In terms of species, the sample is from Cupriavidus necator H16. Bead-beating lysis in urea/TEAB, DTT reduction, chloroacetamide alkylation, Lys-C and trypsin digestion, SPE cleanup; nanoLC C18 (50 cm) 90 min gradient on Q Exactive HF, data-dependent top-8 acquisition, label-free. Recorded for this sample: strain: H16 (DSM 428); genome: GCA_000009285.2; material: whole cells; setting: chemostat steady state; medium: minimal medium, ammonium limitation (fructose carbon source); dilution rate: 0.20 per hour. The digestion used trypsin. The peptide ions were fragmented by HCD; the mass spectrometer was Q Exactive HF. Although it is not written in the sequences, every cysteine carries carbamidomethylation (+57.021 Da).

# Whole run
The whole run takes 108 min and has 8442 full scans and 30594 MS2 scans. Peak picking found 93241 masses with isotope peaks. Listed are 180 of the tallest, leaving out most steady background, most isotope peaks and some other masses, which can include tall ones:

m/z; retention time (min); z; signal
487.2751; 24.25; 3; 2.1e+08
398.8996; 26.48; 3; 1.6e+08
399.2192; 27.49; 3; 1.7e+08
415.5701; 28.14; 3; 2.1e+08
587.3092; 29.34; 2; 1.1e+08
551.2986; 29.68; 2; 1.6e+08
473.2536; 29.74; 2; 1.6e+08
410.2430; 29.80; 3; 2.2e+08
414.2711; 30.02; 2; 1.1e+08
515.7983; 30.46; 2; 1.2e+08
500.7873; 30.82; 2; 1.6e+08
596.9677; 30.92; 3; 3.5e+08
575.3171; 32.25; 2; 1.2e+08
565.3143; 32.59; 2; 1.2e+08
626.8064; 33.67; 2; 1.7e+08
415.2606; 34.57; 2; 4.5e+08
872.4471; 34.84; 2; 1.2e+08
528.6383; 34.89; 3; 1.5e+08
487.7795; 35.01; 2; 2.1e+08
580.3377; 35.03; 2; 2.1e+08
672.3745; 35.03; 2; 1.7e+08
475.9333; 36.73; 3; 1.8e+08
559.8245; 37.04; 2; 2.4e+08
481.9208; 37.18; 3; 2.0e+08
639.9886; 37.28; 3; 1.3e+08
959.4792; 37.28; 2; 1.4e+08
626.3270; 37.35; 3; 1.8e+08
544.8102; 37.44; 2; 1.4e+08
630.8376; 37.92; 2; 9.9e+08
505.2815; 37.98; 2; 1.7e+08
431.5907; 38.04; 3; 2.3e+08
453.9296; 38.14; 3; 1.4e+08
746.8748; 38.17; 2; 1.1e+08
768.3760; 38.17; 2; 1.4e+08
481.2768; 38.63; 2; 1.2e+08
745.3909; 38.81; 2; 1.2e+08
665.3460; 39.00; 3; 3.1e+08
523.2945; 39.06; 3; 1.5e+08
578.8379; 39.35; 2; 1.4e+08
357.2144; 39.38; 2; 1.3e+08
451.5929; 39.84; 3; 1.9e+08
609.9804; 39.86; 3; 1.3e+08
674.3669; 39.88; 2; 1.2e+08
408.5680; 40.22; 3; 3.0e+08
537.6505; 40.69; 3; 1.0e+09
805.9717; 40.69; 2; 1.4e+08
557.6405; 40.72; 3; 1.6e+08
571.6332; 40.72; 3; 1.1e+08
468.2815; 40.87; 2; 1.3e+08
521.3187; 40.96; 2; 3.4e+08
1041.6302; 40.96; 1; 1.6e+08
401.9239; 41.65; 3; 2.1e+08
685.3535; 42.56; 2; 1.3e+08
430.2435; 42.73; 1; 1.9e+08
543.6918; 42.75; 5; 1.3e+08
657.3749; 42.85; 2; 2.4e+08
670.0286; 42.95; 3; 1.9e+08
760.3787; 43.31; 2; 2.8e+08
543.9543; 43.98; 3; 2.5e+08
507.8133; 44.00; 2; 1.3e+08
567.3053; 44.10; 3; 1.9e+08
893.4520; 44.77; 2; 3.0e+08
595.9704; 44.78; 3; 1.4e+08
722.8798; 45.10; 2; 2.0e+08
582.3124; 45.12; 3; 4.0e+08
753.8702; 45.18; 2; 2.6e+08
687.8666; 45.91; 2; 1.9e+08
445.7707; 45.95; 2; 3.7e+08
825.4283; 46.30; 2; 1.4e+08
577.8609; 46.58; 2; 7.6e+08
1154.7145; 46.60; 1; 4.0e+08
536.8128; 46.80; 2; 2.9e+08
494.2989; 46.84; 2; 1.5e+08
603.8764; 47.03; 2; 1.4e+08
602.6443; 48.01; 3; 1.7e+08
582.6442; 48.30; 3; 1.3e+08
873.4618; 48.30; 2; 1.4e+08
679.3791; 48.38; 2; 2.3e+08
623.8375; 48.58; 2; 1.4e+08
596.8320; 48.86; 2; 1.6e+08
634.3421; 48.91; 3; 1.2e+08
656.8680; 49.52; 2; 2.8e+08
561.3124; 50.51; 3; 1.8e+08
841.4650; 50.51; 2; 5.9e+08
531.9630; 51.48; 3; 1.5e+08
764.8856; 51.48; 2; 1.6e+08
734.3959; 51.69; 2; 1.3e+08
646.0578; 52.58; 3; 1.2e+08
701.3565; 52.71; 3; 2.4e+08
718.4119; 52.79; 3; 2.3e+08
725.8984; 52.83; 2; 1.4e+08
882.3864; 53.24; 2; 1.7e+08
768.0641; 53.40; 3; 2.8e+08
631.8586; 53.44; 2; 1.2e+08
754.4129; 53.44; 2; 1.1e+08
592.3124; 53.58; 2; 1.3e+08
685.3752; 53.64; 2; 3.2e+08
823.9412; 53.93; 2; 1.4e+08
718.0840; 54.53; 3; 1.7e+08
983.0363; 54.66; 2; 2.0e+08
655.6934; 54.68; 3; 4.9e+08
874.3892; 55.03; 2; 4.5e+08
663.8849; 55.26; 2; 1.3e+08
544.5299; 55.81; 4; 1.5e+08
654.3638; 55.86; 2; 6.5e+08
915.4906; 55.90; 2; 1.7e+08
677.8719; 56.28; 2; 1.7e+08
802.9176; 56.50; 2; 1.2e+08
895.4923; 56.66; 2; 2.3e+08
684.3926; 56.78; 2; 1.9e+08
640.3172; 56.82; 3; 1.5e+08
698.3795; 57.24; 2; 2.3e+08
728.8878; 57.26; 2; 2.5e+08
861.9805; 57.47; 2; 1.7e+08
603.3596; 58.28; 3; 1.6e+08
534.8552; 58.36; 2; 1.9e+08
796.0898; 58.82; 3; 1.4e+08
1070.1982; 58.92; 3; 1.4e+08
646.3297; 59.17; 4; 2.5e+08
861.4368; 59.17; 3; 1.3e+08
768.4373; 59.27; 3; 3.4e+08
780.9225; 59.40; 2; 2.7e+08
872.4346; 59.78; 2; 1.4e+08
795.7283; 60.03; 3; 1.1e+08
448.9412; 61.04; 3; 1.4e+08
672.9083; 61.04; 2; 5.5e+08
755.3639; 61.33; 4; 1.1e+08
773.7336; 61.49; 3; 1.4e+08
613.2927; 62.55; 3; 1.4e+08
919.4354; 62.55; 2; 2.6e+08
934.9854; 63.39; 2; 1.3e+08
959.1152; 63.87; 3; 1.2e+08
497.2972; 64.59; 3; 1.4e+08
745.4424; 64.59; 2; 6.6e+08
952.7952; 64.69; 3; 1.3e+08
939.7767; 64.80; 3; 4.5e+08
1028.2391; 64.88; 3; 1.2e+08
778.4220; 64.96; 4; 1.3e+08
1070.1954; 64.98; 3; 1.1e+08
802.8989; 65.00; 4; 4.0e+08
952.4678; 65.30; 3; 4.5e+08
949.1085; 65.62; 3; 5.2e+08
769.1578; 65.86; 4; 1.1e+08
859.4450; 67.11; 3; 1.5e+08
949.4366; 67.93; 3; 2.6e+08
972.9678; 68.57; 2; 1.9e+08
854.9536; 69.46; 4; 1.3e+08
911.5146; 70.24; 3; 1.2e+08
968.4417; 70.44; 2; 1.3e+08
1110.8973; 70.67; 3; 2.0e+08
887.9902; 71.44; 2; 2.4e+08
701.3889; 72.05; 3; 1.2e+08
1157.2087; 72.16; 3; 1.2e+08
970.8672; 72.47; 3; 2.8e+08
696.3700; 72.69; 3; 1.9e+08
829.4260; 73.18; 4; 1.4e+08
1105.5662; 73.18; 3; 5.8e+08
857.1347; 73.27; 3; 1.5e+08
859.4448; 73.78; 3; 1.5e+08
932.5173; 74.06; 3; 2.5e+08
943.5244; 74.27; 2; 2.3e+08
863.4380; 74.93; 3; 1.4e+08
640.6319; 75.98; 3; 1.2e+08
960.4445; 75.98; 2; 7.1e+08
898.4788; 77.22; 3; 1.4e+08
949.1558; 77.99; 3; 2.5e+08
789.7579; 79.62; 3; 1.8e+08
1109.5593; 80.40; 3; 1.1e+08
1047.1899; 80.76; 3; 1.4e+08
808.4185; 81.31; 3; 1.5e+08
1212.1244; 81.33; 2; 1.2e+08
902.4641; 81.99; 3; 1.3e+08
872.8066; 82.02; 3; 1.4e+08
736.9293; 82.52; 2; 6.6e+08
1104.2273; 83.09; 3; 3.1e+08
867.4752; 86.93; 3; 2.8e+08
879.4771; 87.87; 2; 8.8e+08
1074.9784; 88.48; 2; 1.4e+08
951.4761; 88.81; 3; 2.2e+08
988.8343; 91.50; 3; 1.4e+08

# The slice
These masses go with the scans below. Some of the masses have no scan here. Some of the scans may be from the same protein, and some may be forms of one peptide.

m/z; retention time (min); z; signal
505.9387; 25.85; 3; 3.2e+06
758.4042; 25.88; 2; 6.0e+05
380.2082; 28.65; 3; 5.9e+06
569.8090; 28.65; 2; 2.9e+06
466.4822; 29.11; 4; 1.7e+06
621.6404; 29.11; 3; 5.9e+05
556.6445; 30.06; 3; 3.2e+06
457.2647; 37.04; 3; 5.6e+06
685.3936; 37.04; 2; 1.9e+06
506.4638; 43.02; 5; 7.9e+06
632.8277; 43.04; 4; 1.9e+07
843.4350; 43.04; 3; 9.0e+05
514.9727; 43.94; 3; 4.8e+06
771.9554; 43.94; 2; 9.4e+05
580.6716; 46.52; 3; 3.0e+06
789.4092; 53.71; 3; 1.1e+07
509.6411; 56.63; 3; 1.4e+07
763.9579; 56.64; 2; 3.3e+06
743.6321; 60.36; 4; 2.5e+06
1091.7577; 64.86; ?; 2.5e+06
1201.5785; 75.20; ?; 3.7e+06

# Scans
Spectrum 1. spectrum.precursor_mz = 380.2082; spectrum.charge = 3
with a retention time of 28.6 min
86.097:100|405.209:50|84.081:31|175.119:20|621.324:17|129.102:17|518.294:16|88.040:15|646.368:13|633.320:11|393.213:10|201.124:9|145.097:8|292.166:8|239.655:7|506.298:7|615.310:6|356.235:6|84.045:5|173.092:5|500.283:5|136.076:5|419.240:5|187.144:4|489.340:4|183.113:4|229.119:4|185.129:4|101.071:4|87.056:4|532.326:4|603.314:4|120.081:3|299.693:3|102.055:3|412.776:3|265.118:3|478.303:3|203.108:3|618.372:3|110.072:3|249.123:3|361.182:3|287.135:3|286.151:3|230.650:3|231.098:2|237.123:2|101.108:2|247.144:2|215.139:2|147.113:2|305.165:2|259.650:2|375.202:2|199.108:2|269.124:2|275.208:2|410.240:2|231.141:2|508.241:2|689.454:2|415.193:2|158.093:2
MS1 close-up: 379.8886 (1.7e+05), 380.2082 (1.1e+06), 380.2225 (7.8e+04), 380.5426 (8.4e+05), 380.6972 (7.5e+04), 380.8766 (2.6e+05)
Matches:
  KYTIDLTER	99%
Fragment ions: 84.045: imm E-H2O | 84.081: imm K-NH3 | 86.097: imm L/I | 88.040: imm D | 101.108: a_1 | 102.055: imm E | 136.076: imm Y | 158.093: y_1-NH3 | 175.119: y_1 | 187.144: TI-CO internal | 201.124: ID-CO internal | 203.108: y_3 2+ | 215.139: TI internal | 229.119: ID internal | 231.098: TE internal | 237.123: YT-CO internal | 259.650: y_4 2+ | 265.118: YT internal | 286.151: y_2-H2O | 287.135: y_2-NH3 | 292.166: b_2 | 375.202: b_3-H2O | 393.213: b_3 | 405.209: y_3 | 478.303: a_4 | 500.283: y_4-H2O | 506.298: b_4 | 518.294: y_4 | 603.314: b_5-H2O | 615.310: y_5-H2O | 621.324: b_5 | 633.320: y_5

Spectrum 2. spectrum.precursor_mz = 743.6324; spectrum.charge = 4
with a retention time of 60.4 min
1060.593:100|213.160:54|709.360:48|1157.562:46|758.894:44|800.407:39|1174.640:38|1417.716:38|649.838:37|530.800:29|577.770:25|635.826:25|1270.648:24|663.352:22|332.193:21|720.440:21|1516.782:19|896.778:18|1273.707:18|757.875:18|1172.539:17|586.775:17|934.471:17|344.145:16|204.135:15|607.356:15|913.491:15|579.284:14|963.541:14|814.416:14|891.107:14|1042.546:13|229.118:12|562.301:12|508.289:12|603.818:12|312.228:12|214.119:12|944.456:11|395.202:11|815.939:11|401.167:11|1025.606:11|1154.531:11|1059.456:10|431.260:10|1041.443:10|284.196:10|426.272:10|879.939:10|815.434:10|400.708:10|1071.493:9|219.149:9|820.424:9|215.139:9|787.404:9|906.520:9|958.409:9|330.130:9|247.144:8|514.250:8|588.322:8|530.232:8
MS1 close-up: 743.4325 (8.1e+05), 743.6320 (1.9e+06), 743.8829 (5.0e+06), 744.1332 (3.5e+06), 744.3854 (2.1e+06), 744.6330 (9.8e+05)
Matches:
  AVLN[+0.9840]DVAKDEGQTIVFIDEIHTMVGAGK	95%
Fragment ions: 204.135: y_2 | 213.160: VL internal | 215.139: TI internal | 219.149: VF-CO internal | 229.118: LN[+0.9840] internal | 247.144: VF internal | 284.196: b_3 | 330.130: N[+0.9840]DV internal | 332.193: y_4 | 344.145: LN[+0.9840]D internal | 400.708: y_8 2+ | 401.167: N[+0.9840]DVA internal | 431.260: y_5 | 514.250: b_5 | 562.301: y_6 | 579.284: y_11 2+ | 635.826: y_12 2+ | 663.352: y_7 | 709.360: y_13 2+ | 758.894: y_14 2+ | 800.407: y_8 | 815.434: y_15 2+ | 815.939: y_15 2+ iso1 | 896.778: y_25 3+ | 913.491: y_9 | 934.471: y_26 3+ | 1157.562: y_11 | 1270.648: y_12 | 1417.716: y_13 | 1516.782: y_14

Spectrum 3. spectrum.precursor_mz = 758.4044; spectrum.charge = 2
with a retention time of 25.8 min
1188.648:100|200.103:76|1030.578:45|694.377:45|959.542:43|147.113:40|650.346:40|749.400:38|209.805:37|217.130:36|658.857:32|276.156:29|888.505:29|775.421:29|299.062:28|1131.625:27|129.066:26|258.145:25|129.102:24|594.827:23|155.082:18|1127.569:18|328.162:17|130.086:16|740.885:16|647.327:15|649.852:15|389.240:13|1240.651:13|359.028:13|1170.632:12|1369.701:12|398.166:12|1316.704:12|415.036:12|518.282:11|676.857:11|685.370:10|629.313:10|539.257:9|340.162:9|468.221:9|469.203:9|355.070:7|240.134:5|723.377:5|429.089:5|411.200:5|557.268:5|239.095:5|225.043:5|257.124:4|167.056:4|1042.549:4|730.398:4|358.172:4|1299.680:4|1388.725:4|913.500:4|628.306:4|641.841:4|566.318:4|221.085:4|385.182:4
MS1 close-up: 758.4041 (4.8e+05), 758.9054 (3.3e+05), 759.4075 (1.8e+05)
Matches:
  GAAQGTAALKEEIEK	99%
Fragment ions: 129.066: b_2 | 129.102: y_1-H2O | 130.086: y_1-NH3 | 147.113: y_1 | 200.103: b_3 | 257.124: AQG internal | 258.145: y_2-H2O | 276.156: y_2 | 328.162: b_4 | 358.172: AQGT internal | 385.182: b_5 | 389.240: y_3 | 468.221: b_6-H2O | 469.203: b_6-NH3 | 518.282: y_4 | 539.257: b_7-H2O | 557.268: b_7 | 566.318: y_10 2+ | 594.827: y_11 2+ | 628.306: b_8 | 629.313: y_5-H2O | 647.327: y_5 | 649.852: y_12-H2O 2+ | 650.346: y_12-NH3 2+ | 658.857: y_12 2+ | 685.370: y_13-H2O 2+ | 694.377: y_13 2+ | 723.377: b_9-H2O | 749.400: precursor-H2O 2+ | 775.421: y_6 | 888.505: y_7 | 959.542: y_8 | 1030.578: y_9 | 1127.569: b_12 | 1131.625: y_10 | 1170.632: y_11-H2O | 1188.648: y_11 | 1240.651: b_13 | 1299.680: y_12-NH3 | 1316.704: y_12 | 1369.701: b_14

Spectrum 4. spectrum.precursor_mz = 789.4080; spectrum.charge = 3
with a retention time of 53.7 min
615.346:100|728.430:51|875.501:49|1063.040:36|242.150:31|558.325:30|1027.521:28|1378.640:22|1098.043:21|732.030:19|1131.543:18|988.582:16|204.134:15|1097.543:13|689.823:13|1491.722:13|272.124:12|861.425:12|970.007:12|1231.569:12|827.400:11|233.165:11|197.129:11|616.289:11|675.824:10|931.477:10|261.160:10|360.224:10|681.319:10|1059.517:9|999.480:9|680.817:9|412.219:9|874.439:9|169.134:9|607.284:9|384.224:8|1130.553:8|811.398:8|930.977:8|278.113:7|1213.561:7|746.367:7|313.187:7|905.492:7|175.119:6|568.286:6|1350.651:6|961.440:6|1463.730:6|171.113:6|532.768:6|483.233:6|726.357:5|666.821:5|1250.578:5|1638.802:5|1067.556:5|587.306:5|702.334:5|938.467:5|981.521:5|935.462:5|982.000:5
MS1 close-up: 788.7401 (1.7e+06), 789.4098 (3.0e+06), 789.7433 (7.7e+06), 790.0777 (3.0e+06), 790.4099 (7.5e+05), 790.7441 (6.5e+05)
Matches:
  AGLADENRPYGSFLFLGPTGVGK	99%
Fragment ions: 171.113: GL internal | 204.134: y_2 | 233.165: FL-CO internal | 242.150: b_3 | 261.160: FL internal | 313.187: b_4 | 360.224: y_4 | 412.219: PTGVG internal | 558.325: y_6 | 607.284: b_12-H2O 2+ | 615.346: y_7 | 616.289: b_12 2+ | 680.817: b_13-H2O 2+ | 681.319: b_13-H2O 2+ iso1 | 689.823: b_13 2+ | 728.430: y_8 | 746.367: b_14 2+ | 827.400: b_8 | 875.501: y_9 | 905.492: y_17 2+ | 970.007: y_18 2+ | 988.582: y_10 | 1027.521: y_19 2+ | 1063.040: y_20 2+ | 1213.561: b_12-H2O | 1231.569: b_12 | 1350.651: a_13 | 1378.640: b_13 | 1463.730: a_14 | 1491.722: b_14 | 1638.802: b_15

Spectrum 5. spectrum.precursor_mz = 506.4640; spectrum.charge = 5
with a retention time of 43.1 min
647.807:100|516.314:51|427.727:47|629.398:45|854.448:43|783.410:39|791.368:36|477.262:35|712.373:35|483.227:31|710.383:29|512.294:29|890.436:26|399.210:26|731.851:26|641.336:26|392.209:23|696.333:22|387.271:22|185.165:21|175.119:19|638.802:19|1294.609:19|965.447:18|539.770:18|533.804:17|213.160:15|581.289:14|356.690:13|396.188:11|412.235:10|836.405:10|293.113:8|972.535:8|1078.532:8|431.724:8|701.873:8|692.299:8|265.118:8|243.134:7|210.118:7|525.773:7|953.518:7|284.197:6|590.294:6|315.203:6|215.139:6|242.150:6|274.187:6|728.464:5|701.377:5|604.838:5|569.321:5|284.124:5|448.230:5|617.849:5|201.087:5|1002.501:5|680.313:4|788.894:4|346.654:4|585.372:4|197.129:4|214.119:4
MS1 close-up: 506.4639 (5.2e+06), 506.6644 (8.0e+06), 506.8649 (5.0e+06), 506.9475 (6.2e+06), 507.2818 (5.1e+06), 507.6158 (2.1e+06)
Matches:
  YELHHGVEITDPAIVAAAELSHR	99%
Fragment ions: 175.119: y_1 | 185.165: IV-CO internal | 197.129: IT-H2O internal | 201.087: AE internal | 213.160: IV internal | 214.119: AAA internal | 215.139: IT internal | 242.150: VAA internal | 243.134: EL internal | 265.118: a_2 | 284.124: DPA internal | 284.197: AIV internal | 293.113: b_2 | 356.690: y_6 2+ | 392.209: y_7 2+ | 399.210: y_3 | 412.235: y_12 3+ | 427.727: y_8 2+ | 477.262: y_9 2+ | 483.227: b_8 2+ | 512.294: y_4 | 533.804: y_10 2+ | 539.770: b_9 2+ | 569.321: y_11 2+ | 581.289: b_10-H2O 2+ | 590.294: b_10 2+ | 617.849: y_12 2+ | 638.802: b_11-H2O 2+ | 641.336: y_5 | 647.807: b_11 2+ | 680.313: b_5 | 696.333: b_12 2+ | 712.373: y_6 | 731.851: b_13 2+ | 783.410: y_7 | 836.405: b_7 | 854.448: y_8 | 953.518: y_9 | 965.447: b_8 | 1078.532: b_9 | 1294.609: b_11

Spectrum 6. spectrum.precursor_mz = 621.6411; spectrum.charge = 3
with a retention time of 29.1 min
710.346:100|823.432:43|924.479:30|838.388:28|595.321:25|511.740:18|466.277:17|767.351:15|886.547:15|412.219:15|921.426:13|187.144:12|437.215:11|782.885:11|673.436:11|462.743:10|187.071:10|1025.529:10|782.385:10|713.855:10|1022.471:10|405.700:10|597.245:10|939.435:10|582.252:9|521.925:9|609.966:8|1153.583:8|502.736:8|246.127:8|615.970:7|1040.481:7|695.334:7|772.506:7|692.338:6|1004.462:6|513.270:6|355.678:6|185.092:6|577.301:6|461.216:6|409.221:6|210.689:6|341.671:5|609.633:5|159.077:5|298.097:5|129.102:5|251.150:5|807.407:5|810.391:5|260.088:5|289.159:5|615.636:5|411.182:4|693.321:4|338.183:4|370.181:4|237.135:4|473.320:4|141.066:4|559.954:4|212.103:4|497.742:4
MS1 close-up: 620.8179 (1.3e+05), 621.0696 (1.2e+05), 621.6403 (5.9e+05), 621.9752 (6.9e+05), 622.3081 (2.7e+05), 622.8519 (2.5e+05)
Matches:
  GELHCIGATTLDEYRK	99%
Fragment ions: 129.102: y_1-H2O | 159.077: a_2 | 187.071: b_2 | 251.150: LH internal | 289.159: y_4-H2O 2+ | 298.097: HC internal | 355.678: y_5 2+ | 409.221: a_4 | 411.182: LHC internal | 412.219: y_6 2+ | 437.215: b_4 | 461.216: b_9-H2O 2+ | 462.743: y_7 2+ | 466.277: y_3 | 511.740: b_10-H2O 2+ | 513.270: y_8 2+ | 521.925: y_13 3+ | 577.301: y_10 2+ | 595.321: y_4 | 597.245: b_5 | 615.636: precursor-H2O 3+ | 615.970: precursor-NH3 3+ | 692.338: y_5-H2O | 693.321: y_5-NH3 | 710.346: y_5 | 713.855: y_12 2+ | 767.351: b_7 | 782.385: y_13 2+ | 782.885: y_13 2+ iso1 | 810.391: a_8 | 823.432: y_6 | 838.388: b_8 | 921.426: b_9-H2O | 924.479: y_7 | 939.435: b_9 | 1022.471: b_10-H2O | 1025.529: y_8 | 1040.481: b_10

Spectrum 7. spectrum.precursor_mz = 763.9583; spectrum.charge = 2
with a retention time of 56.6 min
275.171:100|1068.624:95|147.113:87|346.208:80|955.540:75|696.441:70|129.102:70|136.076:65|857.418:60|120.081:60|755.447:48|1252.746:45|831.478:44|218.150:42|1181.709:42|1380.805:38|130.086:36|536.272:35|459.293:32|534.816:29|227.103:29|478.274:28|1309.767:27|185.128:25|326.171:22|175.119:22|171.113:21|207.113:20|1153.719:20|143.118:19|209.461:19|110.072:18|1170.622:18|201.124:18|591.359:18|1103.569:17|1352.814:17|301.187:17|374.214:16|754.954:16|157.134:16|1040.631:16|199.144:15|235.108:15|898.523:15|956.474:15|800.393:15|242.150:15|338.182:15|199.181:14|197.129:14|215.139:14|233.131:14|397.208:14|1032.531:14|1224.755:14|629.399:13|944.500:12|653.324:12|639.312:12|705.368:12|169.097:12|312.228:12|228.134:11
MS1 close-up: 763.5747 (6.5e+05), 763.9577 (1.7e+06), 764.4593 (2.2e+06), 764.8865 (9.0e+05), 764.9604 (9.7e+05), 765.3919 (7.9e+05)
Matches:
  RVLVLDMAGLLAGAK	99%
Fragment ions: 129.102: y_1-H2O | 130.086: y_1-NH3 | 143.118: GL-CO internal | 147.113: y_1 | 157.134: LA-CO internal | 171.113: GL internal | 185.128: LA internal | 201.124: y_2-NH3 | 218.150: y_2 | 242.150: AGL internal | 275.171: y_3 | 312.228: VLV internal | 346.208: y_4 | 459.293: y_5 | 478.274: b_9 2+ | 534.816: b_10 2+ | 591.359: b_11 2+ | 629.399: y_7 | 696.441: b_6 | 754.954: precursor-H2O 2+ | 755.447: precursor-NH3 2+ | 831.478: y_9 | 898.523: b_8 | 955.540: b_9 | 1040.631: a_10 | 1068.624: b_10 | 1153.719: a_11 | 1181.709: b_11 | 1224.755: a_12 | 1252.746: b_12 | 1309.767: b_13 | 1352.814: a_14 | 1380.805: b_14

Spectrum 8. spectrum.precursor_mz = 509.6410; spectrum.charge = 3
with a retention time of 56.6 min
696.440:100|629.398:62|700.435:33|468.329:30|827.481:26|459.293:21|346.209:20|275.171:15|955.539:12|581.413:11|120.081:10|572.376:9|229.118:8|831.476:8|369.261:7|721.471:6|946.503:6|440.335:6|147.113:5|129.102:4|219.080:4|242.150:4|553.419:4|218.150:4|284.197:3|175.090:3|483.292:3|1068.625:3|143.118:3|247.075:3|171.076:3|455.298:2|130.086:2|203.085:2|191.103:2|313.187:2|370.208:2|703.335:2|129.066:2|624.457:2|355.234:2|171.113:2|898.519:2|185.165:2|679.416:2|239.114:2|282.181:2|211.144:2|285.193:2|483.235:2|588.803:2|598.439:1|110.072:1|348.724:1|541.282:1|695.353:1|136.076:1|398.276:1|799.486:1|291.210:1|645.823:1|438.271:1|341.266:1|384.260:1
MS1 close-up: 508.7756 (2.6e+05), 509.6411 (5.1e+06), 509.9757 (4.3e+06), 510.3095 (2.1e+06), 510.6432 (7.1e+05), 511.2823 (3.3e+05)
Same neutral mass as scan 7, in a different charge state and at about the same time. Shared peaks include scan 7's b_10, y_1, y_2, y_3, y_4, y_5, y_7 and y_9.
Matches:
  RVLVLDMAGLLAGAK	99%
Fragment ions: 120.081: b_2-NH3 2+ | 129.066: AG internal | 129.102: y_1-H2O | 130.086: y_1-NH3 | 143.118: GL-CO internal | 147.113: y_1 | 171.113: GL internal | 175.090: MA-CO internal | 203.085: MA internal | 218.150: y_2 | 219.080: DM-CO internal | 229.118: LD internal | 242.150: AGL internal | 247.075: DM internal | 275.171: y_3 | 284.197: GLL internal | 291.210: b_5 2+ | 313.187: LAGA internal | 341.266: a_3 | 346.209: y_4 | 348.724: b_6 2+ | 355.234: AGLL internal | 369.261: b_3 | 440.335: a_4 | 459.293: y_5 | 468.329: b_4 | 553.419: a_5 | 572.376: y_6 | 581.413: b_5 | 629.398: y_7 | 679.416: b_6-NH3 | 696.440: b_6 | 700.435: y_8 | 799.486: a_7 | 827.481: b_7 | 831.476: y_9 | 898.519: b_8 | 946.503: y_10 | 955.539: b_9 | 1068.625: b_10

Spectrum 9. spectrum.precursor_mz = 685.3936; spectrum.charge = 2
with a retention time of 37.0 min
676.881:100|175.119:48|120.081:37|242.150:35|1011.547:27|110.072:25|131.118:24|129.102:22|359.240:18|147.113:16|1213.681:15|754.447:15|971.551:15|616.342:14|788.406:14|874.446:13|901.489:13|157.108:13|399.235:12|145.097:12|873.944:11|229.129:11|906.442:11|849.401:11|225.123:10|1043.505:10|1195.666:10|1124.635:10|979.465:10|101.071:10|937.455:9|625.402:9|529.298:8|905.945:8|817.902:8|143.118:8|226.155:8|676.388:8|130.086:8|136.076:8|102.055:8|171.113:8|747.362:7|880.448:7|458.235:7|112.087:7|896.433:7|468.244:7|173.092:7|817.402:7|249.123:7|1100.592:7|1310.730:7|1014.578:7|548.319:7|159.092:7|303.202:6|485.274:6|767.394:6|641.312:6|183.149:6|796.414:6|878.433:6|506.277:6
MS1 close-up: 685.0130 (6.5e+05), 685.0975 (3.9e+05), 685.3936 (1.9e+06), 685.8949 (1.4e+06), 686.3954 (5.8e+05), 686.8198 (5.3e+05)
Matches:
  RLELIEQEIAR	99%
Fragment ions: 101.071: imm Q | 102.055: imm E | 112.087: imm R-NH3 | 157.108: y_1-H2O | 175.119: y_1 | 229.129: y_2-NH3 | 359.240: y_3 | 399.235: b_3 | 506.277: b_8 2+ | 616.342: y_5 | 625.402: b_5 | 676.388: precursor-H2O 2+ | 676.881: precursor-NH3 2+ | 754.447: b_6 | 971.551: y_8 | 1011.547: b_8 | 1100.592: y_9 | 1124.635: b_9 | 1195.666: b_10 | 1213.681: y_10

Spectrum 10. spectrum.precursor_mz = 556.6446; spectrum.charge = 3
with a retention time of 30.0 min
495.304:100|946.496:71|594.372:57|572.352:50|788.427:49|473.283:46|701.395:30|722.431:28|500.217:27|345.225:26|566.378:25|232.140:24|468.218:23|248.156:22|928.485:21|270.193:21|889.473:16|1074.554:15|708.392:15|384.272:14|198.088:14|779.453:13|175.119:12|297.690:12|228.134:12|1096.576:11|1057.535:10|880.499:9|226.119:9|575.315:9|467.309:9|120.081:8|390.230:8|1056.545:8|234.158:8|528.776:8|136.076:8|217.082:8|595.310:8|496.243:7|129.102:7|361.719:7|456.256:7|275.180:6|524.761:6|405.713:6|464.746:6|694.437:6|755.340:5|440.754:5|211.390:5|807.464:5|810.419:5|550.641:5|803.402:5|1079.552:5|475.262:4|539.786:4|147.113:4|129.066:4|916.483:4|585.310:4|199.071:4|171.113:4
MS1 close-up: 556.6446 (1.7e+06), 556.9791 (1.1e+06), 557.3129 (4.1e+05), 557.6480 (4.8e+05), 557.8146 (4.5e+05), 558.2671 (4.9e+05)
Matches:
  RLPQVQGTSEVQIGR	99%
Fragment ions: 171.113: IG internal | 175.119: y_1 | 199.071: SE-H2O internal | 217.082: SE internal | 226.119: PQ internal | 228.134: QV internal | 232.140: y_2 | 248.156: b_4 2+ | 270.193: b_2 | 297.690: b_5 2+ | 345.225: y_3 | 361.719: b_6 2+ | 390.230: b_7 2+ | 440.754: b_8 2+ | 456.256: y_4-NH3 | 464.746: y_9-H2O 2+ | 467.309: a_4 | 473.283: y_4 | 475.262: b_9-H2O 2+ | 495.304: b_4 | 528.776: y_10-H2O 2+ | 539.786: b_10-H2O 2+ | 550.641: precursor-H2O 3+ | 566.378: a_5 | 572.352: y_5 | 594.372: b_5 | 694.437: a_6 | 701.395: y_6 | 722.431: b_6 | 779.453: b_7 | 788.427: y_7 | 880.499: b_8 | 889.473: y_8 | 928.485: y_9-H2O | 946.496: y_9 | 1056.545: y_10-H2O | 1057.535: y_10-NH3 | 1074.554: y_10 | 1079.552: b_10-NH3 | 1096.576: b_10

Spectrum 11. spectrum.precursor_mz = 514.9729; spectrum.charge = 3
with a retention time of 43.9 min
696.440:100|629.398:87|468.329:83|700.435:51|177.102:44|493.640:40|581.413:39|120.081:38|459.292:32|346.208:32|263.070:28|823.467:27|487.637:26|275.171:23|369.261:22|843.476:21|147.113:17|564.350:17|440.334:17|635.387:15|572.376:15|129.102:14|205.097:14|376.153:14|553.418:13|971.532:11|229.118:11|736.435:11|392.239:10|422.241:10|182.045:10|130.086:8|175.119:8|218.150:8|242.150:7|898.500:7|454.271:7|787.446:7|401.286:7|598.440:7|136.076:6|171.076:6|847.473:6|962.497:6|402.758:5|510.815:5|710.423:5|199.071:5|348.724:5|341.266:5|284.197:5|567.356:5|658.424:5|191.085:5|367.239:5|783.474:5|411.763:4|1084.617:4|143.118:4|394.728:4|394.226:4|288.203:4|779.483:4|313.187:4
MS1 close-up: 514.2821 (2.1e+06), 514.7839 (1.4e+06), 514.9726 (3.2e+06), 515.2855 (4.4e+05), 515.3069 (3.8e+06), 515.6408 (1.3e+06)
Relative to scan 7, this peptide measures about 15.99 Da heavier. The peaks in common include scan 7's b_6, y_1, y_2, y_3, y_4, y_5 and y_7. Shifted by that mass: scan 7's b_9 to 971.532, b_10 to 1084.617, y_9 to 847.473.
Matches:
  RVLVLDM[+15.9949]AGLLAGAK	99%
Fragment ions: 120.081: b_2-NH3 2+ | 129.102: y_1-H2O | 130.086: y_1-NH3 | 147.113: y_1 | 218.150: y_2 | 229.118: LD internal | 242.150: AGL internal | 263.070: DM[+15.9949] internal | 275.171: y_3 | 284.197: GLL internal | 313.187: LAGA internal | 341.266: a_3 | 346.208: y_4 | 348.724: b_6 2+ | 369.261: b_3 | 376.153: LDM[+15.9949] internal | 422.241: b_7 2+ | 440.334: a_4 | 459.292: y_5 | 468.329: b_4 | 493.640: precursor-CH4SO 3+ | 553.418: a_5 | 572.376: y_6 | 581.413: b_5 | 629.398: y_7 | 696.440: b_6 | 700.435: y_8 | 783.474: y_9-CH4SO | 843.476: b_7 | 847.473: y_9 | 898.500: y_10-CH4SO | 962.497: y_10 | 971.532: b_9 | 1084.617: b_10
Looks chimeric with: GFSTAYLLR, charge 2, m/z 514.28; its peaks: 175.119: y_1 | 205.097: b_2 | 288.203: y_2 | 401.286: y_3 | 564.350: y_4 | 635.387: y_5 | 736.435: y_6 | 823.467: y_7

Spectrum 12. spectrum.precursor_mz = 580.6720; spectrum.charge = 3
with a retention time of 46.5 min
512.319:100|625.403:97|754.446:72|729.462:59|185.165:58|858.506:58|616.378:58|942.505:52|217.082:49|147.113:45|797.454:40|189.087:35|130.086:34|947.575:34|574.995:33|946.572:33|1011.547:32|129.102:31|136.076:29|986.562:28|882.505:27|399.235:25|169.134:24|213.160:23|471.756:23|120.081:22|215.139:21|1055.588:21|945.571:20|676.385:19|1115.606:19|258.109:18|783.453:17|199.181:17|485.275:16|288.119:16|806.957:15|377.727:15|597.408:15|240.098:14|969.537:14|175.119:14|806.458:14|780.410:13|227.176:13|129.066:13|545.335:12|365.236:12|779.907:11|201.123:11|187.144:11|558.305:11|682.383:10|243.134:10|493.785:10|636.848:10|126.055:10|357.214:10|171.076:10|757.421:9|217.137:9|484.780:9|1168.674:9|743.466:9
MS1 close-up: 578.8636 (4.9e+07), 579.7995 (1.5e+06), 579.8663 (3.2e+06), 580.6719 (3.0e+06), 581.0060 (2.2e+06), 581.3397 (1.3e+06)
Against scan 9, this peptide measures about 370.22 Da heavier. Shared peaks include scan 9's b_3, b_5, b_6 and b_8. Moved by the same mass: that scan's y_1 to 545.335 (y_4 here), y_3 to 729.462 (y_6 here), y_5 to 986.562 (y_8 here).
Matches:
  RLELIEQEIARLEK	99%
Fragment ions: 129.102: y_1-H2O | 130.086: y_1-NH3 | 147.113: y_1 | 199.181: LI-CO internal | 215.139: LE-CO internal | 227.176: LI internal | 240.098: EQ-H2O internal | 243.134: LE internal | 258.109: EQ internal | 365.236: y_6 2+ | 377.727: b_6 2+ | 399.235: b_3 | 484.780: y_8-H2O 2+ | 485.275: y_8-NH3 2+ | 493.785: y_8 2+ | 512.319: b_4 | 545.335: y_4 | 558.305: y_9 2+ | 574.995: precursor-NH3 3+ | 597.408: a_5 | 616.378: y_5 | 625.403: b_5 | 676.385: b_11 2+ | 729.462: y_6 | 754.446: b_6 | 783.453: y_13-H2O 2+ | 797.454: b_13 2+ | 858.506: y_7 | 882.505: b_7 | 969.537: y_8-NH3 | 986.562: y_8 | 1011.547: b_8 | 1115.606: y_9

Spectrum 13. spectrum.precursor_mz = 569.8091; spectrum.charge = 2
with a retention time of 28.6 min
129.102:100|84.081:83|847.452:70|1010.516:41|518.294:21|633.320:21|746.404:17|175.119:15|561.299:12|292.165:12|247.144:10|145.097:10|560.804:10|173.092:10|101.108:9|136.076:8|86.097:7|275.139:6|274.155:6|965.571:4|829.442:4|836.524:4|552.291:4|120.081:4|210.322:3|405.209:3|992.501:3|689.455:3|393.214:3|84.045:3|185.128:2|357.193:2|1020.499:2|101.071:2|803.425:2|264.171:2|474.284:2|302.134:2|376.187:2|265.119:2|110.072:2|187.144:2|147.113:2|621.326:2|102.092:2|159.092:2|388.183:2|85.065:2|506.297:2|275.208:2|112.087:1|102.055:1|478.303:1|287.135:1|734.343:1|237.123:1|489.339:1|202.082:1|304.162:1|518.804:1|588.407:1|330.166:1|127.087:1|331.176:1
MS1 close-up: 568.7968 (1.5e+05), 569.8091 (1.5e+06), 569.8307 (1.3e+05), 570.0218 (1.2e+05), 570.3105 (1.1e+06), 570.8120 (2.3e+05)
Same neutral mass as scan 1, at another charge and at about the same time. The peaks in common include scan 1's b_2, b_3, b_4, b_5, y_1, y_3, y_4 and y_5.
Matches:
  KYTIDLTER	99%
Fragment ions: 84.045: imm E-H2O | 84.081: imm K-NH3 | 86.097: imm L/I | 101.108: a_1 | 102.055: imm E | 112.087: imm R-NH3 | 136.076: imm Y | 175.119: y_1 | 237.123: YT-CO internal | 264.171: a_2 | 265.119: YT internal | 274.155: b_2-H2O | 275.139: b_2-NH3 | 287.135: y_2-NH3 | 292.165: b_2 | 304.162: y_2 | 330.166: TID internal | 376.187: b_3-NH3 | 388.183: y_3-NH3 | 393.214: b_3 | 405.209: y_3 | 478.303: a_4 | 506.297: b_4 | 518.294: y_4 | 560.804: precursor-H2O 2+ | 561.299: precursor-NH3 2+ | 621.326: b_5 | 633.320: y_5 | 746.404: y_6 | 829.442: y_7-H2O | 847.452: y_7 | 992.501: y_8-H2O | 1010.516: y_8

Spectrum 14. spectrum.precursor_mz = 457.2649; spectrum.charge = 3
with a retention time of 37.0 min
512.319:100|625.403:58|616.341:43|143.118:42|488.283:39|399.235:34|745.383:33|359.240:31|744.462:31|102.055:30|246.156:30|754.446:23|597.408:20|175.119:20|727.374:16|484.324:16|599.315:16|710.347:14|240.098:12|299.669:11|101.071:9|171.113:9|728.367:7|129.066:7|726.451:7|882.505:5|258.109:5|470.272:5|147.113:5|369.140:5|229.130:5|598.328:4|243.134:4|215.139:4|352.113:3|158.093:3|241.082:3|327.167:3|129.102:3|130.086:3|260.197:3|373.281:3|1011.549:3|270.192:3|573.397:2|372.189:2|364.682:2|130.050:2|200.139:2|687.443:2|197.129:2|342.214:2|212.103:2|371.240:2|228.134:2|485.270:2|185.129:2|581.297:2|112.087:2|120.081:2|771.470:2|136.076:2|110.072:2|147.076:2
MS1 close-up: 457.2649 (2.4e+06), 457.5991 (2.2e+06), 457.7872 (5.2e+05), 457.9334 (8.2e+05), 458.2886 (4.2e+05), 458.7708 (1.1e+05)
The same neutral mass as scan 9, at another charge and at about the same time. Recurring here: that scan's b_3, b_5, b_6, b_8, y_1, y_3 and y_5.
Matches:
  RLELIEQEIAR	99%
Fragment ions: 101.071: imm Q | 102.055: imm E | 112.087: imm R-NH3 | 158.093: y_1-NH3 | 175.119: y_1 | 185.129: IA internal | 215.139: LE-CO internal | 229.130: y_2-NH3 | 240.098: EQ-H2O internal | 243.134: LE internal | 246.156: y_2 | 258.109: EQ internal | 270.192: b_2 | 299.669: y_5-H2O 2+ | 342.214: y_3-NH3 | 359.240: y_3 | 364.682: y_6-NH3 2+ | 371.240: a_3 | 399.235: b_3 | 470.272: y_4-H2O | 484.324: a_4 | 488.283: y_4 | 512.319: b_4 | 597.408: a_5 | 599.315: y_5-NH3 | 616.341: y_5 | 625.403: b_5 | 726.451: a_6 | 727.374: y_6-H2O | 745.383: y_6 | 754.446: b_6 | 882.505: b_7 | 1011.549: b_8
Looks chimeric with: GIGNSILIK, charge 2, m/z 457.79; its peaks: 147.113: y_1 | 171.113: b_2 | 228.134: b_3 | 260.197: y_2 | 373.281: y_3 | 573.397: y_5 | 687.443: y_6 | 744.462: y_7

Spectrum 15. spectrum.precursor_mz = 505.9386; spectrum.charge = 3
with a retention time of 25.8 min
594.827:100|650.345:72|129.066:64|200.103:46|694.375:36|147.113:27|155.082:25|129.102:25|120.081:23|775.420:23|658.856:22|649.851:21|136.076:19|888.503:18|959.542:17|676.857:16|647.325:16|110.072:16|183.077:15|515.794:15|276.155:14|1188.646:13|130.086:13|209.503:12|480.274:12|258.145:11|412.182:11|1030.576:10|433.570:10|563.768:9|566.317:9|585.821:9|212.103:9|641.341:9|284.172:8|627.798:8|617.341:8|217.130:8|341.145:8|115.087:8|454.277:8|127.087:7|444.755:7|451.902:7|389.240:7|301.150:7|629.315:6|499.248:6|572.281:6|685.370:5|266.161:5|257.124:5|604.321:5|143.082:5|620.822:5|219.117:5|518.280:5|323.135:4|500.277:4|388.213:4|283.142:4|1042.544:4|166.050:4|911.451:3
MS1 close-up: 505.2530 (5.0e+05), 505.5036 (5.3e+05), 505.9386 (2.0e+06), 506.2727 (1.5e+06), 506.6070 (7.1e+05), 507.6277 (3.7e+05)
The same neutral mass as scan 3, in a different charge state and at about the same time. Recurring here: that scan's y_7, y_8, y_9, y_10 2+, y_11, y_11 2+, y_12 2+ and y_13 2+.
Matches:
  GAAQGTAALKEEIEK	99%
Fragment ions: 115.087: AA-CO internal | 129.066: b_2 | 129.102: y_1-H2O | 130.086: y_1-NH3 | 143.082: AA internal | 147.113: y_1 | 200.103: b_3 | 257.124: AQG internal | 258.145: y_2-H2O | 276.155: y_2 | 301.150: GTAA internal | 388.213: y_6 2+ | 389.240: y_3 | 444.755: y_7 2+ | 480.274: y_8 2+ | 500.277: y_4-H2O | 515.794: y_9 2+ | 518.280: y_4 | 566.317: y_10 2+ | 585.821: y_11-H2O 2+ | 594.827: y_11 2+ | 629.315: y_5-H2O | 647.325: y_5 | 649.851: y_12-H2O 2+ | 650.345: y_12-NH3 2+ | 658.856: y_12 2+ | 685.370: y_13-H2O 2+ | 694.375: y_13 2+ | 775.420: y_6 | 888.503: y_7 | 959.542: y_8 | 1030.576: y_9 | 1188.646: y_11

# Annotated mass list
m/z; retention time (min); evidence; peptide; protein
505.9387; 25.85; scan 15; GAAQGTAALKEEIEK; clpB1
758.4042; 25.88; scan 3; GAAQGTAALKEEIEK; clpB1
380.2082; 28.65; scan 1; KYTIDLTER; clpB1
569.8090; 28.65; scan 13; KYTIDLTER; clpB1
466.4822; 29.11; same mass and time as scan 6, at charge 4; GELHCIGATTLDEYRK; clpB1
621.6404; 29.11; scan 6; GELHCIGATTLDEYRK; clpB1
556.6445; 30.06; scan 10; RLPQVQGTSEVQIGR; clpB1
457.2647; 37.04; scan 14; RLELIEQEIAR; clpB1
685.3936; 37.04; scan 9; RLELIEQEIAR; clpB1
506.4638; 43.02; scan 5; YELHHGVEITDPAIVAAAELSHR; clpB1
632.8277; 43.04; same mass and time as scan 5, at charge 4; YELHHGVEITDPAIVAAAELSHR; clpB1
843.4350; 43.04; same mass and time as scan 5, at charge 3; YELHHGVEITDPAIVAAAELSHR; clpB1
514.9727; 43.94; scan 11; RVLVLDM[+15.9949]AGLLAGAK; clpB1
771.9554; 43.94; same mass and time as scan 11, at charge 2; RVLVLDM[+15.9949]AGLLAGAK; clpB1
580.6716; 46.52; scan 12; RLELIEQEIARLEK; clpB1
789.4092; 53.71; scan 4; AGLADENRPYGSFLFLGPTGVGK; clpB1
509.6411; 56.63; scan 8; RVLVLDMAGLLAGAK; clpB1
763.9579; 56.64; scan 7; RVLVLDMAGLLAGAK; clpB1
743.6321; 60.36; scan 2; AVLN[+0.9840]DVAKDEGQTIVFIDEIHTMVGAGK; clpB1
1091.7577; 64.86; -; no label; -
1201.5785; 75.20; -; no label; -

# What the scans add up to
- Scans 1, 2, 3, 4, 5, 6, 7, 8, 9, 10, 11, 12, 13, 14 and 15: 10 peptides of Chaperone protein ClpB (clpB1, Q0K9H5). These scans cover residues 70-84, 162-170, 235-249, 260-287, 305-320, 356-378, 439-452, 466-480 and 592-614 of its 862 residues.